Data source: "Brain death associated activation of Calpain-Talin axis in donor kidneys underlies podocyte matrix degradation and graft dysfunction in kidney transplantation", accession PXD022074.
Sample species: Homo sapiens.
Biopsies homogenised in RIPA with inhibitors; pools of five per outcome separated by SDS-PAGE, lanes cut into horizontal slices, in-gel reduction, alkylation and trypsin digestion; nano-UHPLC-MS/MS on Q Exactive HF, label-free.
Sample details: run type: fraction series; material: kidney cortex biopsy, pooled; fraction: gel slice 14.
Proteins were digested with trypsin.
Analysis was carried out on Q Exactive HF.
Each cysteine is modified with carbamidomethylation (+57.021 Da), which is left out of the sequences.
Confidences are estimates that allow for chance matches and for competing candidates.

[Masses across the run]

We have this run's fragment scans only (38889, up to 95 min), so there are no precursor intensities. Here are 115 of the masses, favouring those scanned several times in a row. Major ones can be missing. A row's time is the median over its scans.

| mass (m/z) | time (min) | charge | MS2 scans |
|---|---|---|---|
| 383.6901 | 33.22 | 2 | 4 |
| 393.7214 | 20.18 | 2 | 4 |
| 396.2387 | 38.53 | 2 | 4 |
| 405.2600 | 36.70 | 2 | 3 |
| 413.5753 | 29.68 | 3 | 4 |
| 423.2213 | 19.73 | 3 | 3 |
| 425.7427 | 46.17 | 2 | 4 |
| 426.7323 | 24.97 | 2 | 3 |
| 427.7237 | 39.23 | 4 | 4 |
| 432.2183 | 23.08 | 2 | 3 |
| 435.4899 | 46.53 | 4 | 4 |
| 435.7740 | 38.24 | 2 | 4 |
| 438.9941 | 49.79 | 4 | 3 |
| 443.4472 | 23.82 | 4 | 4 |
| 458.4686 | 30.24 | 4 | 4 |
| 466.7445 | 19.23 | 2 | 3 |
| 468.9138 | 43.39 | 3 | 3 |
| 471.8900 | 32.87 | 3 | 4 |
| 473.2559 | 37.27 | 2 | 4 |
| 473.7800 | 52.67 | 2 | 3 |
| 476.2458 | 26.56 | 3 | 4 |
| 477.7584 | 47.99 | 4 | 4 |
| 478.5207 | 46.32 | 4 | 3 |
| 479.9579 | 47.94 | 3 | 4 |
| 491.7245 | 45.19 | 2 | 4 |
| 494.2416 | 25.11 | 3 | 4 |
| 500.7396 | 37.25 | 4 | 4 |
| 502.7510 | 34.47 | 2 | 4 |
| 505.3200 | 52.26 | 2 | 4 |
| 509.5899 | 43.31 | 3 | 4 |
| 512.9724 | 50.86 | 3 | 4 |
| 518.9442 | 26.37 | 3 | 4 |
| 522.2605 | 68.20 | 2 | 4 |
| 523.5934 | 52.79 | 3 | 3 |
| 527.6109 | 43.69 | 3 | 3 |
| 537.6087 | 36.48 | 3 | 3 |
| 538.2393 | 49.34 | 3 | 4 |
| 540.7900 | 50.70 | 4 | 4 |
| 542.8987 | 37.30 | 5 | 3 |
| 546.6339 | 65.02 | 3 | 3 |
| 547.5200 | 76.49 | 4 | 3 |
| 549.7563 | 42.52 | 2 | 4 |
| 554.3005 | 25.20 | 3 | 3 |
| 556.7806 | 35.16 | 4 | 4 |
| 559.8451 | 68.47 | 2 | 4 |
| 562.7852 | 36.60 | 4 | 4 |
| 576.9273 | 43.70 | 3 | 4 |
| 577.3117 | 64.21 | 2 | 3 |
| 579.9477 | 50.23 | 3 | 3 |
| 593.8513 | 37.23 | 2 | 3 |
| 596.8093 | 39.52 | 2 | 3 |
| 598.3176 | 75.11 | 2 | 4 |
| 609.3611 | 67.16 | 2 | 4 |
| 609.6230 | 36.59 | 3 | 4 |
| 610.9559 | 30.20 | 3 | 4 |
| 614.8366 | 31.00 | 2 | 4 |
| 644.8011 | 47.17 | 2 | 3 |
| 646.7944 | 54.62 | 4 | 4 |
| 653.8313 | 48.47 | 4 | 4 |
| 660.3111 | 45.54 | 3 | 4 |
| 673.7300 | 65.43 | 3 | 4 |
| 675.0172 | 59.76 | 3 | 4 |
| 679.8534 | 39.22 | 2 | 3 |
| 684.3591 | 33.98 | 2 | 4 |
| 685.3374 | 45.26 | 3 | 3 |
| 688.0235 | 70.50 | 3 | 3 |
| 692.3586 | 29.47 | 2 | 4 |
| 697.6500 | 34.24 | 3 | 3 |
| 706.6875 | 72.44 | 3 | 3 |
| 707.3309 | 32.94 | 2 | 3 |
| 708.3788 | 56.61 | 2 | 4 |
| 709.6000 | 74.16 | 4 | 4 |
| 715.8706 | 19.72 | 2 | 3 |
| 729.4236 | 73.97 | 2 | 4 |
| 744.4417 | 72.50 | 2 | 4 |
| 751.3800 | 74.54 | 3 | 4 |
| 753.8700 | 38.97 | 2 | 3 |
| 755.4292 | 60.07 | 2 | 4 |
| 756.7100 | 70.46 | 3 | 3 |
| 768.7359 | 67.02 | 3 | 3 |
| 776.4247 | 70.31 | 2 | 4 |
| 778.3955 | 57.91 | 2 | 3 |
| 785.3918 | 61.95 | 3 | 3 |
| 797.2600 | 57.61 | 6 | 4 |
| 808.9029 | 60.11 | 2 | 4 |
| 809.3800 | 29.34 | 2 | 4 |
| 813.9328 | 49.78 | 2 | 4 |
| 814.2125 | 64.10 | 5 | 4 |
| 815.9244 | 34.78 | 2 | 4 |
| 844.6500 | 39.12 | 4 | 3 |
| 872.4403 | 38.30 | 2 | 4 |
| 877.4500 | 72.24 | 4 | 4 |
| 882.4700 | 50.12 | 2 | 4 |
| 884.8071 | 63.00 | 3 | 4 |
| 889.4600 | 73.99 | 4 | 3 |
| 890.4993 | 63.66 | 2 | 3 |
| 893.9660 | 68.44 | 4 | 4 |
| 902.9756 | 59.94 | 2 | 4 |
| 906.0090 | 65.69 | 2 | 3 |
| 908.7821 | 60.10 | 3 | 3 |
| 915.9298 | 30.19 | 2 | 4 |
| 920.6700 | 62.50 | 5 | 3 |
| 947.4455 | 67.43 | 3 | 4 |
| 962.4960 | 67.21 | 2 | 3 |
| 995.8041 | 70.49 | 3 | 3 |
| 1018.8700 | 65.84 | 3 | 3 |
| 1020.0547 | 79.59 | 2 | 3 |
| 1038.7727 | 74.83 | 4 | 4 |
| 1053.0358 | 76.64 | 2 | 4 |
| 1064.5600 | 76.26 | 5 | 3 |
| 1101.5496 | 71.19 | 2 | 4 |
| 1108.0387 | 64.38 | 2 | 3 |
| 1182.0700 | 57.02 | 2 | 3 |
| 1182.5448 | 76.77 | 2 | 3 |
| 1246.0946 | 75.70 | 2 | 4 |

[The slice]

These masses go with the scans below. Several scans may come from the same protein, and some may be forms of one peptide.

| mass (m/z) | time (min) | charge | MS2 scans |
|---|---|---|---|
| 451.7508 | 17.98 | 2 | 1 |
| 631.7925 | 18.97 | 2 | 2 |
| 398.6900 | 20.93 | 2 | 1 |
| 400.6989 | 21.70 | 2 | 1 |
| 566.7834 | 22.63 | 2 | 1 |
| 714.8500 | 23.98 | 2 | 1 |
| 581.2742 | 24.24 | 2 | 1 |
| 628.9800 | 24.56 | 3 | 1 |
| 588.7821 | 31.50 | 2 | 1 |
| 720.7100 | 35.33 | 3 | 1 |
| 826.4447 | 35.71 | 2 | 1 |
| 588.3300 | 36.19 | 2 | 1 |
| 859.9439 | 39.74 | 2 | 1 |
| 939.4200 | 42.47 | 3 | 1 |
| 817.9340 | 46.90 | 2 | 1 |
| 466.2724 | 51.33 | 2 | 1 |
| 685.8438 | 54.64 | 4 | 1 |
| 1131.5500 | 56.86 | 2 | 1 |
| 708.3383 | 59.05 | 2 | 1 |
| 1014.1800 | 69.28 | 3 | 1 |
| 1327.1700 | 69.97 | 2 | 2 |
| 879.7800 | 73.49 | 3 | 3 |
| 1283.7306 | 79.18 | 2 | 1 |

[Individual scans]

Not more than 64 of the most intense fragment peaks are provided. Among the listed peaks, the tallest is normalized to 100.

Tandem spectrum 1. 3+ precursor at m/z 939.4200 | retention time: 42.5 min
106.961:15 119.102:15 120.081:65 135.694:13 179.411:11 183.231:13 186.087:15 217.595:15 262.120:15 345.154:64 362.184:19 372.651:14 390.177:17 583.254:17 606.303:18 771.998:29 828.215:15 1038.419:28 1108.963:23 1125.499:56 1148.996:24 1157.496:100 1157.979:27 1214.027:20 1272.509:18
Identified fragments: 583.254 [y4]; 1038.419 [y9]; 1108.963 [y21²⁺]; 1157.496 [y22²⁺]; 1214.027 [y23²⁺]; 186.087 [b2]; 390.177 [b4]; 1125.499 [y22-CH4SO²⁺]; 362.184 [a4]; 262.120 [internal GGF]; 120.081 [imm F]
Possible peptides:
1. QGGFLPGGGSLHSTM[Oxidation]TPHGPDADCFEK, probable

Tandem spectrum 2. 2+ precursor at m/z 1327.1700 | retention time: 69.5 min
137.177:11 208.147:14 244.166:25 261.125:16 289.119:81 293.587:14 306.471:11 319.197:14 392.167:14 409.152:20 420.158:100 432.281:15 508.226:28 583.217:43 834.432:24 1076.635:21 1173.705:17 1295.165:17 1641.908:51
Identified fragments: 319.197 [y3]; 432.281 [y4]; 1076.635 [y10]; 409.152 [b3]; 508.226 [b4]; 1295.165 [precursor-CH4SO²⁺]
Possible peptides:
1. NFM[Oxidation]VINSVAFDHADPSIFTVLTAK, uncertain

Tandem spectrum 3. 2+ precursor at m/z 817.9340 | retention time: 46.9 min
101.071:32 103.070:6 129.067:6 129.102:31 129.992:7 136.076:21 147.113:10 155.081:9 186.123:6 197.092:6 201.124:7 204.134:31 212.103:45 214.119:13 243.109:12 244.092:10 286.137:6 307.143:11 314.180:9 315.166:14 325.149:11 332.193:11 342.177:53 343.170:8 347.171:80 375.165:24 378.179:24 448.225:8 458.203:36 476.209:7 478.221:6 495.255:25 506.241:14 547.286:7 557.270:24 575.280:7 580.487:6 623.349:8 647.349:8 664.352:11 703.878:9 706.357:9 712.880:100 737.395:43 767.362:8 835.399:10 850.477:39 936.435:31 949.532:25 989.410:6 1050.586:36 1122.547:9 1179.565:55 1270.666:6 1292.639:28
Identified fragments: 147.113 [y1]; 204.134 [y2]; 332.193 [y3]; 495.255 [y4]; 623.349 [y5]; 737.395 [y6]; 850.477 [y7]; 949.532 [y8]; 1050.586 [y9]; 1270.666 [y11]; 664.352 [y12²⁺]; 712.880 [y13²⁺]; 129.102 [y1-H2O]; 186.123 [y2-H2O]; 314.180 [y3-H2O]; 315.166 [y3-NH3]; 478.221 [y4-NH3]; 703.878 [y13-H2O²⁺]; 347.171 [b4-H2O]; 767.362 [b8-H2O]; 155.081 [internal PG]; 201.124 [internal TV]; 212.103 [internal PGG]; 375.165 [internal PGGY]; 575.280 [internal PGGYTV]; 101.071 [imm Q]; 136.076 [imm Y]
Possible peptides:
1. [Gln->pyro-Glu]-QVPGGYTVINKYQGK, secure
Likely co-fragmented peptide: VNQIGSVTESIQACK (2+, m/z 817.42): 214.119 [b2]; 307.143 [y2]; 342.177 [b3]; 378.179 [y3]; 506.241 [y4]; 706.357 [y6]; 835.399 [y7]; 1122.547 [y10]; 1179.565 [y11]

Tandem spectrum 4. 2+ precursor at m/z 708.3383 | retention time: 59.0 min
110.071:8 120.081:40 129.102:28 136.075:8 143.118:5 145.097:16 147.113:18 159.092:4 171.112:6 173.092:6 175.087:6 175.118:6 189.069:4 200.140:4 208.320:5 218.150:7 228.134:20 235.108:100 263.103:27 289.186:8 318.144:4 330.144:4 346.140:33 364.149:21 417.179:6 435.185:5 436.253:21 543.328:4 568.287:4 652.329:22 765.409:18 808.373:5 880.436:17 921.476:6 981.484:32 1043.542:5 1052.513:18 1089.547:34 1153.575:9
Identified fragments: 147.113 [y1]; 218.150 [y2]; 289.186 [y3]; 436.253 [y4]; 652.329 [y6]; 765.409 [y7]; 880.436 [y8]; 981.484 [y9]; 1052.513 [y10]; 1153.575 [y11]; 263.103 [b2]; 364.149 [b3]; 435.185 [b4]; 129.102 [y1-H2O]; 200.140 [y2-H2O]; 568.287 [y11-H2O²⁺]; 346.140 [b3-H2O]; 417.179 [b4-H2O]; 235.108 [a2]; 145.097 [internal TA-CO]; 173.092 [internal TA]; 120.081 [imm F]
Possible peptides:
1. DFTATDLSEFAAK, secure

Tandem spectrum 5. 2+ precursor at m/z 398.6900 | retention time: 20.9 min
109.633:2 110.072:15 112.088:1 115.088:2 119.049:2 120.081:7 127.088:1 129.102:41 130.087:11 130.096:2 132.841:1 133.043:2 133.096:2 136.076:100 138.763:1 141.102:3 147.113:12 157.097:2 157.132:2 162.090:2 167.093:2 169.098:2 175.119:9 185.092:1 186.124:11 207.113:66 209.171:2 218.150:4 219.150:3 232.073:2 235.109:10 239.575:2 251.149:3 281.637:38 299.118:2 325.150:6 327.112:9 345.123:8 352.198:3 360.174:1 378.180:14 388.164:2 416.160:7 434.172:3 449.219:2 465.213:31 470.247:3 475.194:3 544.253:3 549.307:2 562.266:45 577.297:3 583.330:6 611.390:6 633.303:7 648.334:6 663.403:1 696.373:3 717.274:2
Identified fragments: 147.113 [y1]; 218.150 [y2]; 378.180 [y3]; 465.213 [y4]; 562.266 [y5]; 281.637 [y5²⁺]; 633.303 [y6]; 235.109 [b2]; 129.102 [y1-H2O]; 130.087 [y1-NH3]; 544.253 [y5-H2O]; 207.113 [a2]; 141.102 [internal AP-CO]; 157.097 [internal PS-CO]; 169.098 [internal AP]; 185.092 [internal PS]; 232.073 [internal CA]; 327.112 [internal PSC-H2O]; 345.123 [internal PSC]; 416.160 [internal APSC]; 133.043 [imm C(cam)]; 136.076 [imm Y]
Possible peptides:
1. YAPSCAK, probable

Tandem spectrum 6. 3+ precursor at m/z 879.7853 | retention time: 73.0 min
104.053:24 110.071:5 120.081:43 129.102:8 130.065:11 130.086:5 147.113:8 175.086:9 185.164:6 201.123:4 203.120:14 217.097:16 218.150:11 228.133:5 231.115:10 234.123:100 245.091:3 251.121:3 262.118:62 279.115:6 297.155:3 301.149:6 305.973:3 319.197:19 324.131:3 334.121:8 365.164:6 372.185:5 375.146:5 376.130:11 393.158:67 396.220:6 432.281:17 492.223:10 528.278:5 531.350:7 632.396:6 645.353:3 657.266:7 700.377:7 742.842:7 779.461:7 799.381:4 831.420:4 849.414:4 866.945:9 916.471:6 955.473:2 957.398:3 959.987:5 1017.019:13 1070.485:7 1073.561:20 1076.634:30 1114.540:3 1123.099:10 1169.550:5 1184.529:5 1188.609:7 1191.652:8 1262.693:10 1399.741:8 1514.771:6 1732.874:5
Identified fragments: 147.113 [y1]; 218.150 [y2]; 319.197 [y3]; 432.281 [y4]; 531.350 [y5]; 632.396 [y6]; 779.461 [y7]; 1076.634 [y10]; 1191.652 [y11]; 1262.693 [y12]; 1399.741 [y13]; 700.377 [y13²⁺]; 1514.771 [y14]; 831.420 [y15²⁺]; 1732.874 [y16]; 866.945 [y16²⁺]; 916.471 [y17²⁺]; 959.987 [y18²⁺]; 1017.019 [y19²⁺]; 1073.561 [y20²⁺]; 1123.099 [y21²⁺]; 1188.609 [y22²⁺]; 262.118 [b2]; 393.158 [b3]; 492.223 [b4]; 129.102 [y1-H2O]; 130.086 [y1-NH3]; 201.123 [y2-NH3]; 245.091 [b2-NH3]; 375.146 [b3-H2O]; 376.130 [b3-NH3]; 234.123 [a2]; 365.164 [a3]; 203.120 [internal MV-CO]; 228.133 [internal IN]; 231.115 [internal MV]; 251.121 [internal FM-CO]; 279.115 [internal FM]; 301.149 [internal NSV]; 324.131 [internal DHA]; 372.185 [internal NSVA]; 104.053 [imm M]; 110.071 [imm H]; 120.081 [imm F]
Possible peptides:
1. NFMVINSVAFDHADPSIFTVLTAK, secure

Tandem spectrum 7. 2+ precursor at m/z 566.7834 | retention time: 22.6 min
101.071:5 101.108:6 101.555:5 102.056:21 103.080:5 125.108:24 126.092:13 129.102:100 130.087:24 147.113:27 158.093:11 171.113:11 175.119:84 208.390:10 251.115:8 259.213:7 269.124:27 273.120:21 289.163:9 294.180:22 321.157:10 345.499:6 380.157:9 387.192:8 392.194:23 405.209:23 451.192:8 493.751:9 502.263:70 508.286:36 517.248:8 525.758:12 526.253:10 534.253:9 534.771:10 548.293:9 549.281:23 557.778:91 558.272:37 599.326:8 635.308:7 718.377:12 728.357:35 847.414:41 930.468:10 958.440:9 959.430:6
Identified fragments: 175.119 [y1]; 405.209 [y3]; 534.253 [y4]; 718.377 [y6]; 847.414 [y7]; 502.263 [y8²⁺]; 728.357 [b6]; 958.440 [b8]; 158.093 [y1-NH3]; 493.751 [y8-NH3²⁺]; 269.124 [b2-NH3]; 102.056 [a1]; 557.778 [precursor-H2O²⁺]; 558.272 [precursor-NH3²⁺]
Possible peptides:
1. EREALETER, secure

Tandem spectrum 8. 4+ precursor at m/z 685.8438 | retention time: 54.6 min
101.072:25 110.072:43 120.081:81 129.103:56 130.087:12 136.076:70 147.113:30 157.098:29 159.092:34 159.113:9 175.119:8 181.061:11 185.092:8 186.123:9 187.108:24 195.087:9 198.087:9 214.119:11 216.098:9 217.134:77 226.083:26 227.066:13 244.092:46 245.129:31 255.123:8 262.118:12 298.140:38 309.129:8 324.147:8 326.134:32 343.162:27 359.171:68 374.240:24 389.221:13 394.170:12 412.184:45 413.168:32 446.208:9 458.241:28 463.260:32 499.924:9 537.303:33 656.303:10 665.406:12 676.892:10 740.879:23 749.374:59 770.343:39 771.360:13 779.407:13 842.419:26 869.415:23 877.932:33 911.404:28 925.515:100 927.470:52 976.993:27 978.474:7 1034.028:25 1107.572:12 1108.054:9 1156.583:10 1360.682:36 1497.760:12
Identified fragments: 147.113 [y1]; 374.240 [y3]; 537.303 [y4]; 665.406 [y5]; 925.515 [y7]; 463.260 [y7²⁺]; 1360.682 [y11]; 1497.760 [y12]; 749.374 [y12²⁺]; 499.924 [y12³⁺]; 842.419 [y13²⁺]; 877.932 [y14²⁺]; 927.470 [y15²⁺]; 976.993 [y16²⁺]; 1034.028 [y17²⁺]; 1107.572 [y18²⁺]; 244.092 [b2]; 343.162 [b3]; 129.103 [y1-H2O]; 130.087 [y1-NH3]; 226.083 [b2-H2O]; 227.066 [b2-NH3]; 326.134 [b3-NH3]; 412.184 [b4-H2O]; 413.168 [b4-NH3]; 656.303 [b6-H2O]; 770.343 [b7-H2O]; 869.415 [b8-H2O]; 101.072 [a1]; 216.098 [a2]; 157.098 [internal SP-CO]; 159.113 [internal VS-CO]; 185.092 [internal SP]; 186.123 [internal NV-CO]; 187.108 [internal VS]; 195.087 [internal HG]; 214.119 [internal NV]; 217.134 [internal PF-CO]; 245.129 [internal PF]; 262.118 [internal FN]; 309.129 [internal HGN]; 324.147 [internal WH]; 359.171 [internal PFN]; 389.221 [internal PYK]; 458.241 [internal PFNV]; 779.407 [internal PYKYNL]; 110.072 [imm H]; 120.081 [imm F]; 136.076 [imm Y]; 159.092 [imm W]
Possible peptides:
1. QDVSPFNVVAWHGNYTPYKYNLK, secure

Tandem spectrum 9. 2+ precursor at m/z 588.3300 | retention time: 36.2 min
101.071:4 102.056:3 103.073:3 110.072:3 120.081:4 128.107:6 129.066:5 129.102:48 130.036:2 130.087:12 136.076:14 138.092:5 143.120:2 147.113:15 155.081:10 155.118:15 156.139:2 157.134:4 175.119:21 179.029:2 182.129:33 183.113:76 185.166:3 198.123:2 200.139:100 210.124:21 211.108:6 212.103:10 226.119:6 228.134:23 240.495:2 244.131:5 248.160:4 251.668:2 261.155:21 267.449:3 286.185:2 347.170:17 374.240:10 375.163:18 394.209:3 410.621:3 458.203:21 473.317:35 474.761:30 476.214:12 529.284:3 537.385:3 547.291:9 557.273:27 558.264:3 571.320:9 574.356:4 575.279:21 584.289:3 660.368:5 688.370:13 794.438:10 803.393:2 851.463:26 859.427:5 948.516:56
Identified fragments: 147.113 [y1]; 261.155 [y2]; 374.240 [y3]; 574.356 [y5]; 794.438 [y7]; 851.463 [y8]; 948.516 [y9]; 474.761 [y9²⁺]; 228.134 [b2]; 129.102 [y1-H2O]; 130.087 [y1-NH3]; 244.131 [y2-NH3]; 210.124 [b2-H2O]; 211.108 [b2-NH3]; 101.071 [a1]; 200.139 [a2]; 155.081 [internal PG]; 212.103 [internal PGG]; 375.163 [internal PGGY]; 476.214 [internal PGGYT]; 575.279 [internal PGGYTV]; 136.076 [imm Y]
Possible peptides:
1. QVPGGYTVINK, probable

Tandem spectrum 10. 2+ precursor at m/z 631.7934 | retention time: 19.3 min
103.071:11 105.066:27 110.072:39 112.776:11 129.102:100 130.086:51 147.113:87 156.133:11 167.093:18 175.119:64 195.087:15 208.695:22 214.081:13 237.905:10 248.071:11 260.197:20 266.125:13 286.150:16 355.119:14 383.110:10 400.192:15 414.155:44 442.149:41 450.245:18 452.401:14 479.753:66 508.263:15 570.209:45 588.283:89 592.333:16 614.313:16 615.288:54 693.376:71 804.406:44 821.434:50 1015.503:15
Identified fragments: 147.113 [y1]; 260.197 [y2]; 592.333 [y6]; 693.376 [y7]; 821.434 [y8]; 479.753 [y9²⁺]; 1015.503 [y10]; 508.263 [y10²⁺]; 588.283 [y11²⁺]; 248.071 [b2]; 442.149 [b4]; 570.209 [b5]; 129.102 [y1-H2O]; 130.086 [y1-NH3]; 804.406 [y8-NH3]; 414.155 [a4]; 167.093 [internal GH-CO]; 195.087 [internal GH]; 266.125 [internal HQ]; 355.119 [internal CGH]; 110.072 [imm H]
Possible peptides:
1. SCGHQTSASSLK, secure

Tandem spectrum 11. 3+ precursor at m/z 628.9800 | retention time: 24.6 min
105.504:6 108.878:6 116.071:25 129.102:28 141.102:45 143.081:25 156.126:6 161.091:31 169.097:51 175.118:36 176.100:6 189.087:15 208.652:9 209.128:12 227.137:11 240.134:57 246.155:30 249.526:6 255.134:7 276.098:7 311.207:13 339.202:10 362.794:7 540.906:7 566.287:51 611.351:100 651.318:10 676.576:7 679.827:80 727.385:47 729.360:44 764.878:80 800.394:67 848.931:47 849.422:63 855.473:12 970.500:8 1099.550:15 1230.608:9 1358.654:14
Identified fragments: 175.118 [y1]; 727.385 [y6]; 855.473 [y7]; 970.500 [y8]; 1099.550 [y9]; 1230.608 [y10]; 651.318 [y11²⁺]; 1358.654 [y12]; 679.827 [y12²⁺]; 729.360 [y13²⁺]; 764.878 [y14²⁺]; 800.394 [y15²⁺]; 848.931 [y16²⁺]; 189.087 [b2]; 566.287 [b7-H2O]; 161.091 [a2]; 141.102 [internal PA-CO]; 143.081 [internal AA]; 169.097 [internal PA]; 240.134 [internal PAA]; 339.202 [internal PAAV]
Possible peptides:
1. STPAAVGAMEDKSAEHKR, secure

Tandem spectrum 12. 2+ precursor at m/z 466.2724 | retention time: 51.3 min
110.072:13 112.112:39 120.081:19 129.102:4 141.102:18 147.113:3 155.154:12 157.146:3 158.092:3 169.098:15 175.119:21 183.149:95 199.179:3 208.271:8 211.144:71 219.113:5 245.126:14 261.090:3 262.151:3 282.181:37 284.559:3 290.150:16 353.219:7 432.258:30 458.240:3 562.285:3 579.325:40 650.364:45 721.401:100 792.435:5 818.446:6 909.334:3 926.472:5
Identified fragments: 175.119 [y1]; 579.325 [y4]; 650.364 [y5]; 721.401 [y6]; 818.446 [y7]; 211.144 [b2]; 282.181 [b3]; 353.219 [b4]; 158.092 [y1-NH3]; 183.149 [a2]; 141.102 [internal PA-CO]; 169.098 [internal PA]
Possible peptides:
1. LPAAQYIR, uncertain

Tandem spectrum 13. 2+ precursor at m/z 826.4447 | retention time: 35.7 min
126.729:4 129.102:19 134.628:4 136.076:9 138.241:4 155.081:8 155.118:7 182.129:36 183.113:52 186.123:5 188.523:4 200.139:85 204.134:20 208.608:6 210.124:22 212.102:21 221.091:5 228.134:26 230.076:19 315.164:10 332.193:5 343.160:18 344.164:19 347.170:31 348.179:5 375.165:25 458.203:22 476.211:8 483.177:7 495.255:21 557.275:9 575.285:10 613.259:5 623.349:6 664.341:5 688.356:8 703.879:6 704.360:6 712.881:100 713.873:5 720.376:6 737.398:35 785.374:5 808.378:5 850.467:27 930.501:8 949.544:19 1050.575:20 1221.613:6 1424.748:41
Compared with scan 3, the neutral mass is about 17.02 Da heavier. The peaks in common include scan 3's y4, y5, y6, y7, y8, y9, y12²⁺ and y13²⁺.
Identified fragments: 204.134 [y2]; 332.193 [y3]; 495.255 [y4]; 623.349 [y5]; 737.398 [y6]; 850.467 [y7]; 949.544 [y8]; 1050.575 [y9]; 664.341 [y12²⁺]; 1424.748 [y13]; 712.881 [y13²⁺]; 228.134 [b2]; 129.102 [y1-H2O]; 186.123 [y2-H2O]; 315.164 [y3-NH3]; 720.376 [y6-NH3]; 703.879 [y13-H2O²⁺]; 704.360 [y13-NH3²⁺]; 210.124 [b2-H2O]; 785.374 [b8-NH3]; 200.139 [a2]; 155.081 [internal PG]; 212.102 [internal PGG]; 221.091 [internal GY]; 375.165 [internal PGGY]; 476.211 [internal PGGYT]; 136.076 [imm Y]
Possible peptides:
1. QVPGGYTVINKYQGK, secure

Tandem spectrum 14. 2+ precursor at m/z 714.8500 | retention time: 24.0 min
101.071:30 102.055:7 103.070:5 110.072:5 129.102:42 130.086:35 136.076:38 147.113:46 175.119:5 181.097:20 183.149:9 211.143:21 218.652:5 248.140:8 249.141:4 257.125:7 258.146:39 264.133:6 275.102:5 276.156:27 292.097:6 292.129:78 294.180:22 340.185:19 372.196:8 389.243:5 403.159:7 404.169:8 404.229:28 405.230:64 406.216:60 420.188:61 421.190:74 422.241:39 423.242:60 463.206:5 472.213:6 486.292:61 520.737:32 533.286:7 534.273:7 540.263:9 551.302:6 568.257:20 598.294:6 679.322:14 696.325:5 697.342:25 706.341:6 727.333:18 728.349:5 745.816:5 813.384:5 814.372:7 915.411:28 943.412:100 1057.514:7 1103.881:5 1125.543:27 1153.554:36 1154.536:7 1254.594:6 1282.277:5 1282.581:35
Identified fragments: 147.113 [y1]; 276.156 [y2]; 389.243 [y3]; 486.292 [y4]; 1057.514 [y9]; 372.196 [b3]; 598.294 [b5]; 727.333 [b6]; 814.372 [b7]; 943.412 [b8]; 472.213 [b8²⁺]; 520.737 [b9²⁺]; 1153.554 [b10]; 1282.581 [b11]; 129.102 [y1-H2O]; 130.086 [y1-NH3]; 258.146 [y2-H2O]; 813.384 [y7-H2O]; 463.206 [b8-H2O²⁺]; 915.411 [a8]; 1254.594 [a11]; 706.341 [precursor-NH3²⁺]; 340.185 [internal EPL]; 101.071 [imm Q]; 102.055 [imm E]
Possible peptides:
1. SQRPEESEPLEK, secure

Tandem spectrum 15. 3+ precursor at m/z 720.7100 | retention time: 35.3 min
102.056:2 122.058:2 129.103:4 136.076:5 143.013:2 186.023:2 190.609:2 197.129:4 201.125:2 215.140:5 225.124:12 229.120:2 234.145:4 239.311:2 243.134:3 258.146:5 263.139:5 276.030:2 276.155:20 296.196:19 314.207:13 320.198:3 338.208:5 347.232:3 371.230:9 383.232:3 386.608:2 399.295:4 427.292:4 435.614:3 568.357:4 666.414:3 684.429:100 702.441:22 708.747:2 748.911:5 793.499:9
Identified fragments: 568.357 [y5]; 793.499 [y7]; 748.911 [y13²⁺]; 243.134 [b2]; 225.124 [b2-H2O]; 102.056 [a1]; 215.140 [a2]; 136.076 [imm Y]
Possible peptides:
1. ELEYQANNQYIPKPKPAR via the M+1 peak, outside chance
2. ELEYQ[Deamidated]ANNQYIPKPKPAR, outside chance
3. ELEYQANN[Deamidated]QYIPKPKPAR, outside chance
4. ELEYQAN[Deamidated]NQYIPKPKPAR, outside chance
The extra dalton could be deamidation or an isotope peak.

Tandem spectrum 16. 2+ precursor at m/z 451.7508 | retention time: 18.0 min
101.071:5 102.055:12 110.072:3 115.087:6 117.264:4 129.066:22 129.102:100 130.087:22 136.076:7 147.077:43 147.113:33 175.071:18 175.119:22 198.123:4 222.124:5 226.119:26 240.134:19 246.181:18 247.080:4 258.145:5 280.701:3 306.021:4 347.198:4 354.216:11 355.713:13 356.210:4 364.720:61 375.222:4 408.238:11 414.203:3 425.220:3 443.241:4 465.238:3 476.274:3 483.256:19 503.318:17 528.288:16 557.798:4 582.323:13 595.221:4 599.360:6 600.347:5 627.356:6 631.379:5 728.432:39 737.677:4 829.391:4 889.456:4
Identified fragments: 147.113 [y1]; 246.181 [y2]; 375.222 [y3]; 503.318 [y4]; 631.379 [y5]; 728.432 [y6]; 364.720 [y6²⁺]; 408.238 [y7²⁺]; 175.071 [b2]; 129.102 [y1-H2O]; 130.087 [y1-NH3]; 355.713 [y6-H2O²⁺]; 356.210 [y6-NH3²⁺]; 147.077 [a2]; 443.241 [precursor-NH3²⁺]; 198.123 [internal PQ-CO]; 226.119 [internal PQ]; 240.134 [internal KE-H2O]; 258.145 [internal KE]; 354.216 [internal PQK]; 483.256 [internal PQKE]; 582.323 [internal PQKEV]; 101.071 [imm Q]; 102.055 [imm E]
Possible peptides:
1. SSPQKEVK, secure

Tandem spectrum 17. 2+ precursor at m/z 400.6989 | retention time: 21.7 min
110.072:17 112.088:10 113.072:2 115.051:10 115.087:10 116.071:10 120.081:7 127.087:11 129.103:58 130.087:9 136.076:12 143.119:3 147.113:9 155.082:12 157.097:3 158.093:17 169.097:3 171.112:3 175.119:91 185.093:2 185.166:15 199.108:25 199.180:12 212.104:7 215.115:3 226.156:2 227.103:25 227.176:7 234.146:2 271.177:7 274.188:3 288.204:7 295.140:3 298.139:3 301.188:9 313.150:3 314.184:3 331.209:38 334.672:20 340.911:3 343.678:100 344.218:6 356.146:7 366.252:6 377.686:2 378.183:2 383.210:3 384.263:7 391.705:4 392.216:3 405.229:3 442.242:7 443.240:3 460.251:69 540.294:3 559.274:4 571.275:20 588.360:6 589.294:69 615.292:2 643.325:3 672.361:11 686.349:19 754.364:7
Identified fragments: 175.119 [y1]; 274.188 [y2]; 331.209 [y3]; 460.251 [y4]; 589.294 [y5]; 686.349 [y6]; 343.678 [y6²⁺]; 115.051 [b2]; 212.104 [b3]; 158.093 [y1-NH3]; 314.184 [y3-NH3]; 442.242 [y4-H2O]; 334.672 [y6-H2O²⁺]; 127.087 [internal GP-CO]; 129.103 [internal GV-CO]; 155.082 [internal GP]; 157.097 [internal GV]; 199.108 [internal PE-CO]; 227.103 [internal PE]; 356.146 [internal PEE]; 112.088 [imm R-NH3]
Possible peptides:
1. GGPEEGVR, secure

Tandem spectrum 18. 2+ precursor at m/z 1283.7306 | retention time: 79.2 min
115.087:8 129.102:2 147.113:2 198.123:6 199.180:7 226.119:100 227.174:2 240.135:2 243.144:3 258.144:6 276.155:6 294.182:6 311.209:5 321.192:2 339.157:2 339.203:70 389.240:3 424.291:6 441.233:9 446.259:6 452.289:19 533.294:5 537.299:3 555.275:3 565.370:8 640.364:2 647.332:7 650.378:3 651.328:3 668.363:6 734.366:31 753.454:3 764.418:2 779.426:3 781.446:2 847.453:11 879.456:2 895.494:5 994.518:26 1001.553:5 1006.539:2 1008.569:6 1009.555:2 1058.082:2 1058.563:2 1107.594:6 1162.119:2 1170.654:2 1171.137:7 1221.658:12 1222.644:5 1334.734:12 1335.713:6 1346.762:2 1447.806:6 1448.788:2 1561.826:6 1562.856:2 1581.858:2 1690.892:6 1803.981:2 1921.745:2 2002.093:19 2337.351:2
Identified fragments: 147.113 [y1]; 276.155 [y2]; 389.240 [y3]; 446.259 [y4]; 533.294 [y5]; 647.332 [y6]; 734.366 [y7]; 847.453 [y8]; 994.518 [y9]; 1107.594 [y10]; 1221.658 [y11]; 1334.734 [y12]; 1447.806 [y13]; 781.446 [y14²⁺]; 1690.892 [y15]; 1803.981 [y16]; 2002.093 [y18]; 1001.553 [y18²⁺]; 1058.082 [y19²⁺]; 1170.654 [y21²⁺]; 227.174 [b2]; 452.289 [b4]; 565.370 [b5]; 129.102 [y1-H2O]; 258.144 [y2-H2O]; 1162.119 [y21-NH3²⁺]; 199.180 [a2]; 424.291 [a4]; 198.123 [internal PQ-CO]; 226.119 [internal PQ]; 339.203 [internal IPQ]; 441.233 [internal PTLE]; 537.299 [internal PQLPT]; 555.275 [internal PTLEN]; 668.363 [internal PTLENL]
Possible peptides:
1. LIPQLPTLENLLNIFISNSGIEK, secure

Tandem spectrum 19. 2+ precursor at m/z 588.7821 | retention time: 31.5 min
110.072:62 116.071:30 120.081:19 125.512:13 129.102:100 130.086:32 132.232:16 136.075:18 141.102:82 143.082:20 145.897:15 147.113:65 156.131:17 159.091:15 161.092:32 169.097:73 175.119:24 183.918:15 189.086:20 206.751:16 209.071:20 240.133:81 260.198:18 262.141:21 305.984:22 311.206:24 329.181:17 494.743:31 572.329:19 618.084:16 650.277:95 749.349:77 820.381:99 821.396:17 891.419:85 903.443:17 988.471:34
Relative to scan 11, the neutral mass is about 708.37 Da lighter. The peaks in common include scan 11's b2. Shifted by that mass, divided by the ion's charge: that scan's y12 to 650.277 (y6 here), y16²⁺ to 494.743 (y10²⁺ here).
Identified fragments: 147.113 [y1]; 262.141 [y2]; 650.277 [y6]; 749.349 [y7]; 820.381 [y8]; 891.419 [y9]; 988.471 [y10]; 494.743 [y10²⁺]; 189.086 [b2]; 129.102 [y1-H2O]; 130.086 [y1-NH3]; 161.092 [a2]; 141.102 [internal PA-CO]; 143.082 [internal AA]; 169.097 [internal PA]; 240.133 [internal PAA]
Possible peptides:
1. STPAAVGAMEDK, secure

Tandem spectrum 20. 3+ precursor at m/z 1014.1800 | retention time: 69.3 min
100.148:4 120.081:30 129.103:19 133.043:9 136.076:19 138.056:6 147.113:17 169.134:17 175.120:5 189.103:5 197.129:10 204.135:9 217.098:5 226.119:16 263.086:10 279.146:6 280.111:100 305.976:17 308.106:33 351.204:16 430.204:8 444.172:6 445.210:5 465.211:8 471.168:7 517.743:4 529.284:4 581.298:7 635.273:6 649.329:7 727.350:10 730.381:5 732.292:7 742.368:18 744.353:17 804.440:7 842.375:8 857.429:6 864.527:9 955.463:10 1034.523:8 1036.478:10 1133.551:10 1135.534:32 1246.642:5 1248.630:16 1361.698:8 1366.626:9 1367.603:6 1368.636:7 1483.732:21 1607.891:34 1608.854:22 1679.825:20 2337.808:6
Identified fragments: 147.113 [y1]; 204.135 [y2]; 351.204 [y3]; 581.298 [y5]; 744.353 [y6]; 857.429 [y7]; 1607.891 [y14]; 804.440 [y14²⁺]; 308.106 [b2]; 471.168 [b3]; 129.103 [y1-H2O]; 133.043 [a1]; 280.111 [a2]; 169.134 [internal VP-CO]; 197.129 [internal VP]; 226.119 [internal PQ]; 120.081 [imm F]; 136.076 [imm Y]
Possible peptides:
1. CFYNSDGDFLIVPQKGNLLIYTEFGK via the M+2 peak, probable
2. CFYN[Deamidated]SDGDFLIVPQKGNLLIYTEFGK via the M+1 peak, outside chance
The extra dalton could be deamidation or an isotope peak.

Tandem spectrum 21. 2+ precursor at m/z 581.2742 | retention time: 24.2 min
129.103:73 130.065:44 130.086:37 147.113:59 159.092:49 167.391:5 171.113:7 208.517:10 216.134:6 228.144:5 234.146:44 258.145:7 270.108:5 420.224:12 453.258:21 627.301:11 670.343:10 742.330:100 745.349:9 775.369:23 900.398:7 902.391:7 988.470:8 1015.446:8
Identified fragments: 147.113 [y1]; 420.224 [y3]; 171.113 [b1]; 627.301 [b5]; 742.330 [b6]; 1015.446 [b8]; 129.103 [y1-H2O]; 130.086 [y1-NH3]
Possible peptides:
1. [Acetyl]-KTSHMDCIK, uncertain
2. K[Acetyl]TSHMDCIK, outside chance
Same sequence; the site is what is uncertain.

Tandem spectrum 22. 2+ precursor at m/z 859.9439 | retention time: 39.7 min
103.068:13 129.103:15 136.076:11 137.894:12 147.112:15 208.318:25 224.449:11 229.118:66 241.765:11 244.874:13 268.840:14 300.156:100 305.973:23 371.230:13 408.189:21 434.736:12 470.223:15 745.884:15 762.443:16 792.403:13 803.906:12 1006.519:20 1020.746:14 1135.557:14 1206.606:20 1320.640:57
Identified fragments: 147.112 [y1]; 408.189 [y3]; 792.403 [y6]; 1006.519 [y8]; 1135.557 [y9]; 1206.606 [y10]; 1320.640 [y11]; 745.884 [y13²⁺]; 229.118 [b2]; 300.156 [b3]; 129.103 [y1-H2O]
Possible peptides:
1. IDAVNAETIREVCTK, secure

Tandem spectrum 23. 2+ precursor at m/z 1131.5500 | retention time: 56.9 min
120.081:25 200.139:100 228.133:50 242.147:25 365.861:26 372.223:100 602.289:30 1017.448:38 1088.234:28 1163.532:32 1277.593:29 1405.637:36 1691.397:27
Identified fragments: 372.223 [y3]; 1017.448 [y9]; 1277.593 [y11]; 1405.637 [y12]; 228.133 [b2]; 200.139 [a2]; 120.081 [imm F]
Possible peptides:
1. NLVGSGSEIQFLSEAQDDPQK, probable

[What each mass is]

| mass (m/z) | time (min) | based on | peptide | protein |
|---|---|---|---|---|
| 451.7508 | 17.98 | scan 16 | SSPQKEVK | USP14 |
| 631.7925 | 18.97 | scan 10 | SCGHQTSASSLK | RRAGC |
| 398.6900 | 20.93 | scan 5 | YAPSCAK | PDLIM7 |
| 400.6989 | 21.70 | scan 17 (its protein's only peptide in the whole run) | GGPEEGVR | NCOA5 (rests on one peptide) |
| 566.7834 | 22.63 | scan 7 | EREALETER | YARS2 |
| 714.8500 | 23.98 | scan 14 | SQRPEESEPLEK | NT5DC1 |
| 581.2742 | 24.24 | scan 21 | [Acetyl]-KTSHMDCIK (uncertain) | TF of Bos taurus, a contaminant, if the peptide is right |
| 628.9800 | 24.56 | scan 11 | STPAAVGAMEDKSAEHKR | TES |
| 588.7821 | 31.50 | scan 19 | STPAAVGAMEDK | TES |
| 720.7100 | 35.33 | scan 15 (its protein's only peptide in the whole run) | ELEYQANNQYIPKPKPAR via the M+1 peak (only a guess) | UXS1, if the peptide is right (rests on one peptide) |
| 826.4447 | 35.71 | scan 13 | QVPGGYTVINKYQGK | HGD |
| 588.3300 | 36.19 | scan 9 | QVPGGYTVINK | HGD |
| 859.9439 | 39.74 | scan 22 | IDAVNAETIREVCTK | PMPCB |
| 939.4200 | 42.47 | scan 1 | QGGFLPGGGSLHSTM[Oxidation]TPHGPDADCFEK | HGD |
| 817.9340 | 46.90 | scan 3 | [Gln->pyro-Glu]-QVPGGYTVINKYQGK | HGD |
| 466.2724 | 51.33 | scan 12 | LPAAQYIR (uncertain) | - |
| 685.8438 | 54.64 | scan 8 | QDVSPFNVVAWHGNYTPYKYNLK | HGD |
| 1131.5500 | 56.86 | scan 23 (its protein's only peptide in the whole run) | NLVGSGSEIQFLSEAQDDPQK | UXS1 (rests on one peptide) |
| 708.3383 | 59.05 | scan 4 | DFTATDLSEFAAK | ACAA2 |
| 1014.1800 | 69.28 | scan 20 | CFYNSDGDFLIVPQKGNLLIYTEFGK via the M+2 peak | HGD |
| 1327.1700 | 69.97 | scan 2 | NFM[Oxidation]VINSVAFDHADPSIFTVLTAK (uncertain) | HGD, if the peptide is right |
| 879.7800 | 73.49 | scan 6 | NFMVINSVAFDHADPSIFTVLTAK | HGD |
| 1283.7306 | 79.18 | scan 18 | LIPQLPTLENLLNIFISNSGIEK | RRAGC (or a close relative) |

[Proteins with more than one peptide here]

- Scans 1, 3, 6, 8, 9, 13 and 20: 6 peptides of Homogentisate 1,2-dioxygenase (HGD, Q93099). These scans cover residues 146-171, 238-252, 258-304 and 354-380 of its 445 residues. Scan 2 may belong here too.
- Scans 10 and 18: 2 peptides of Ras-related GTP-binding protein C (RRAGC, Q9HB90). These scans cover residues 236-258 and 376-387 of its 399 residues. 1 of the peptides could also come from a close relative.
- Scans 11 and 19: 2 peptides of Testin (TES, Q9UGI8). These scans cover residues 214-231 of its 421 residues.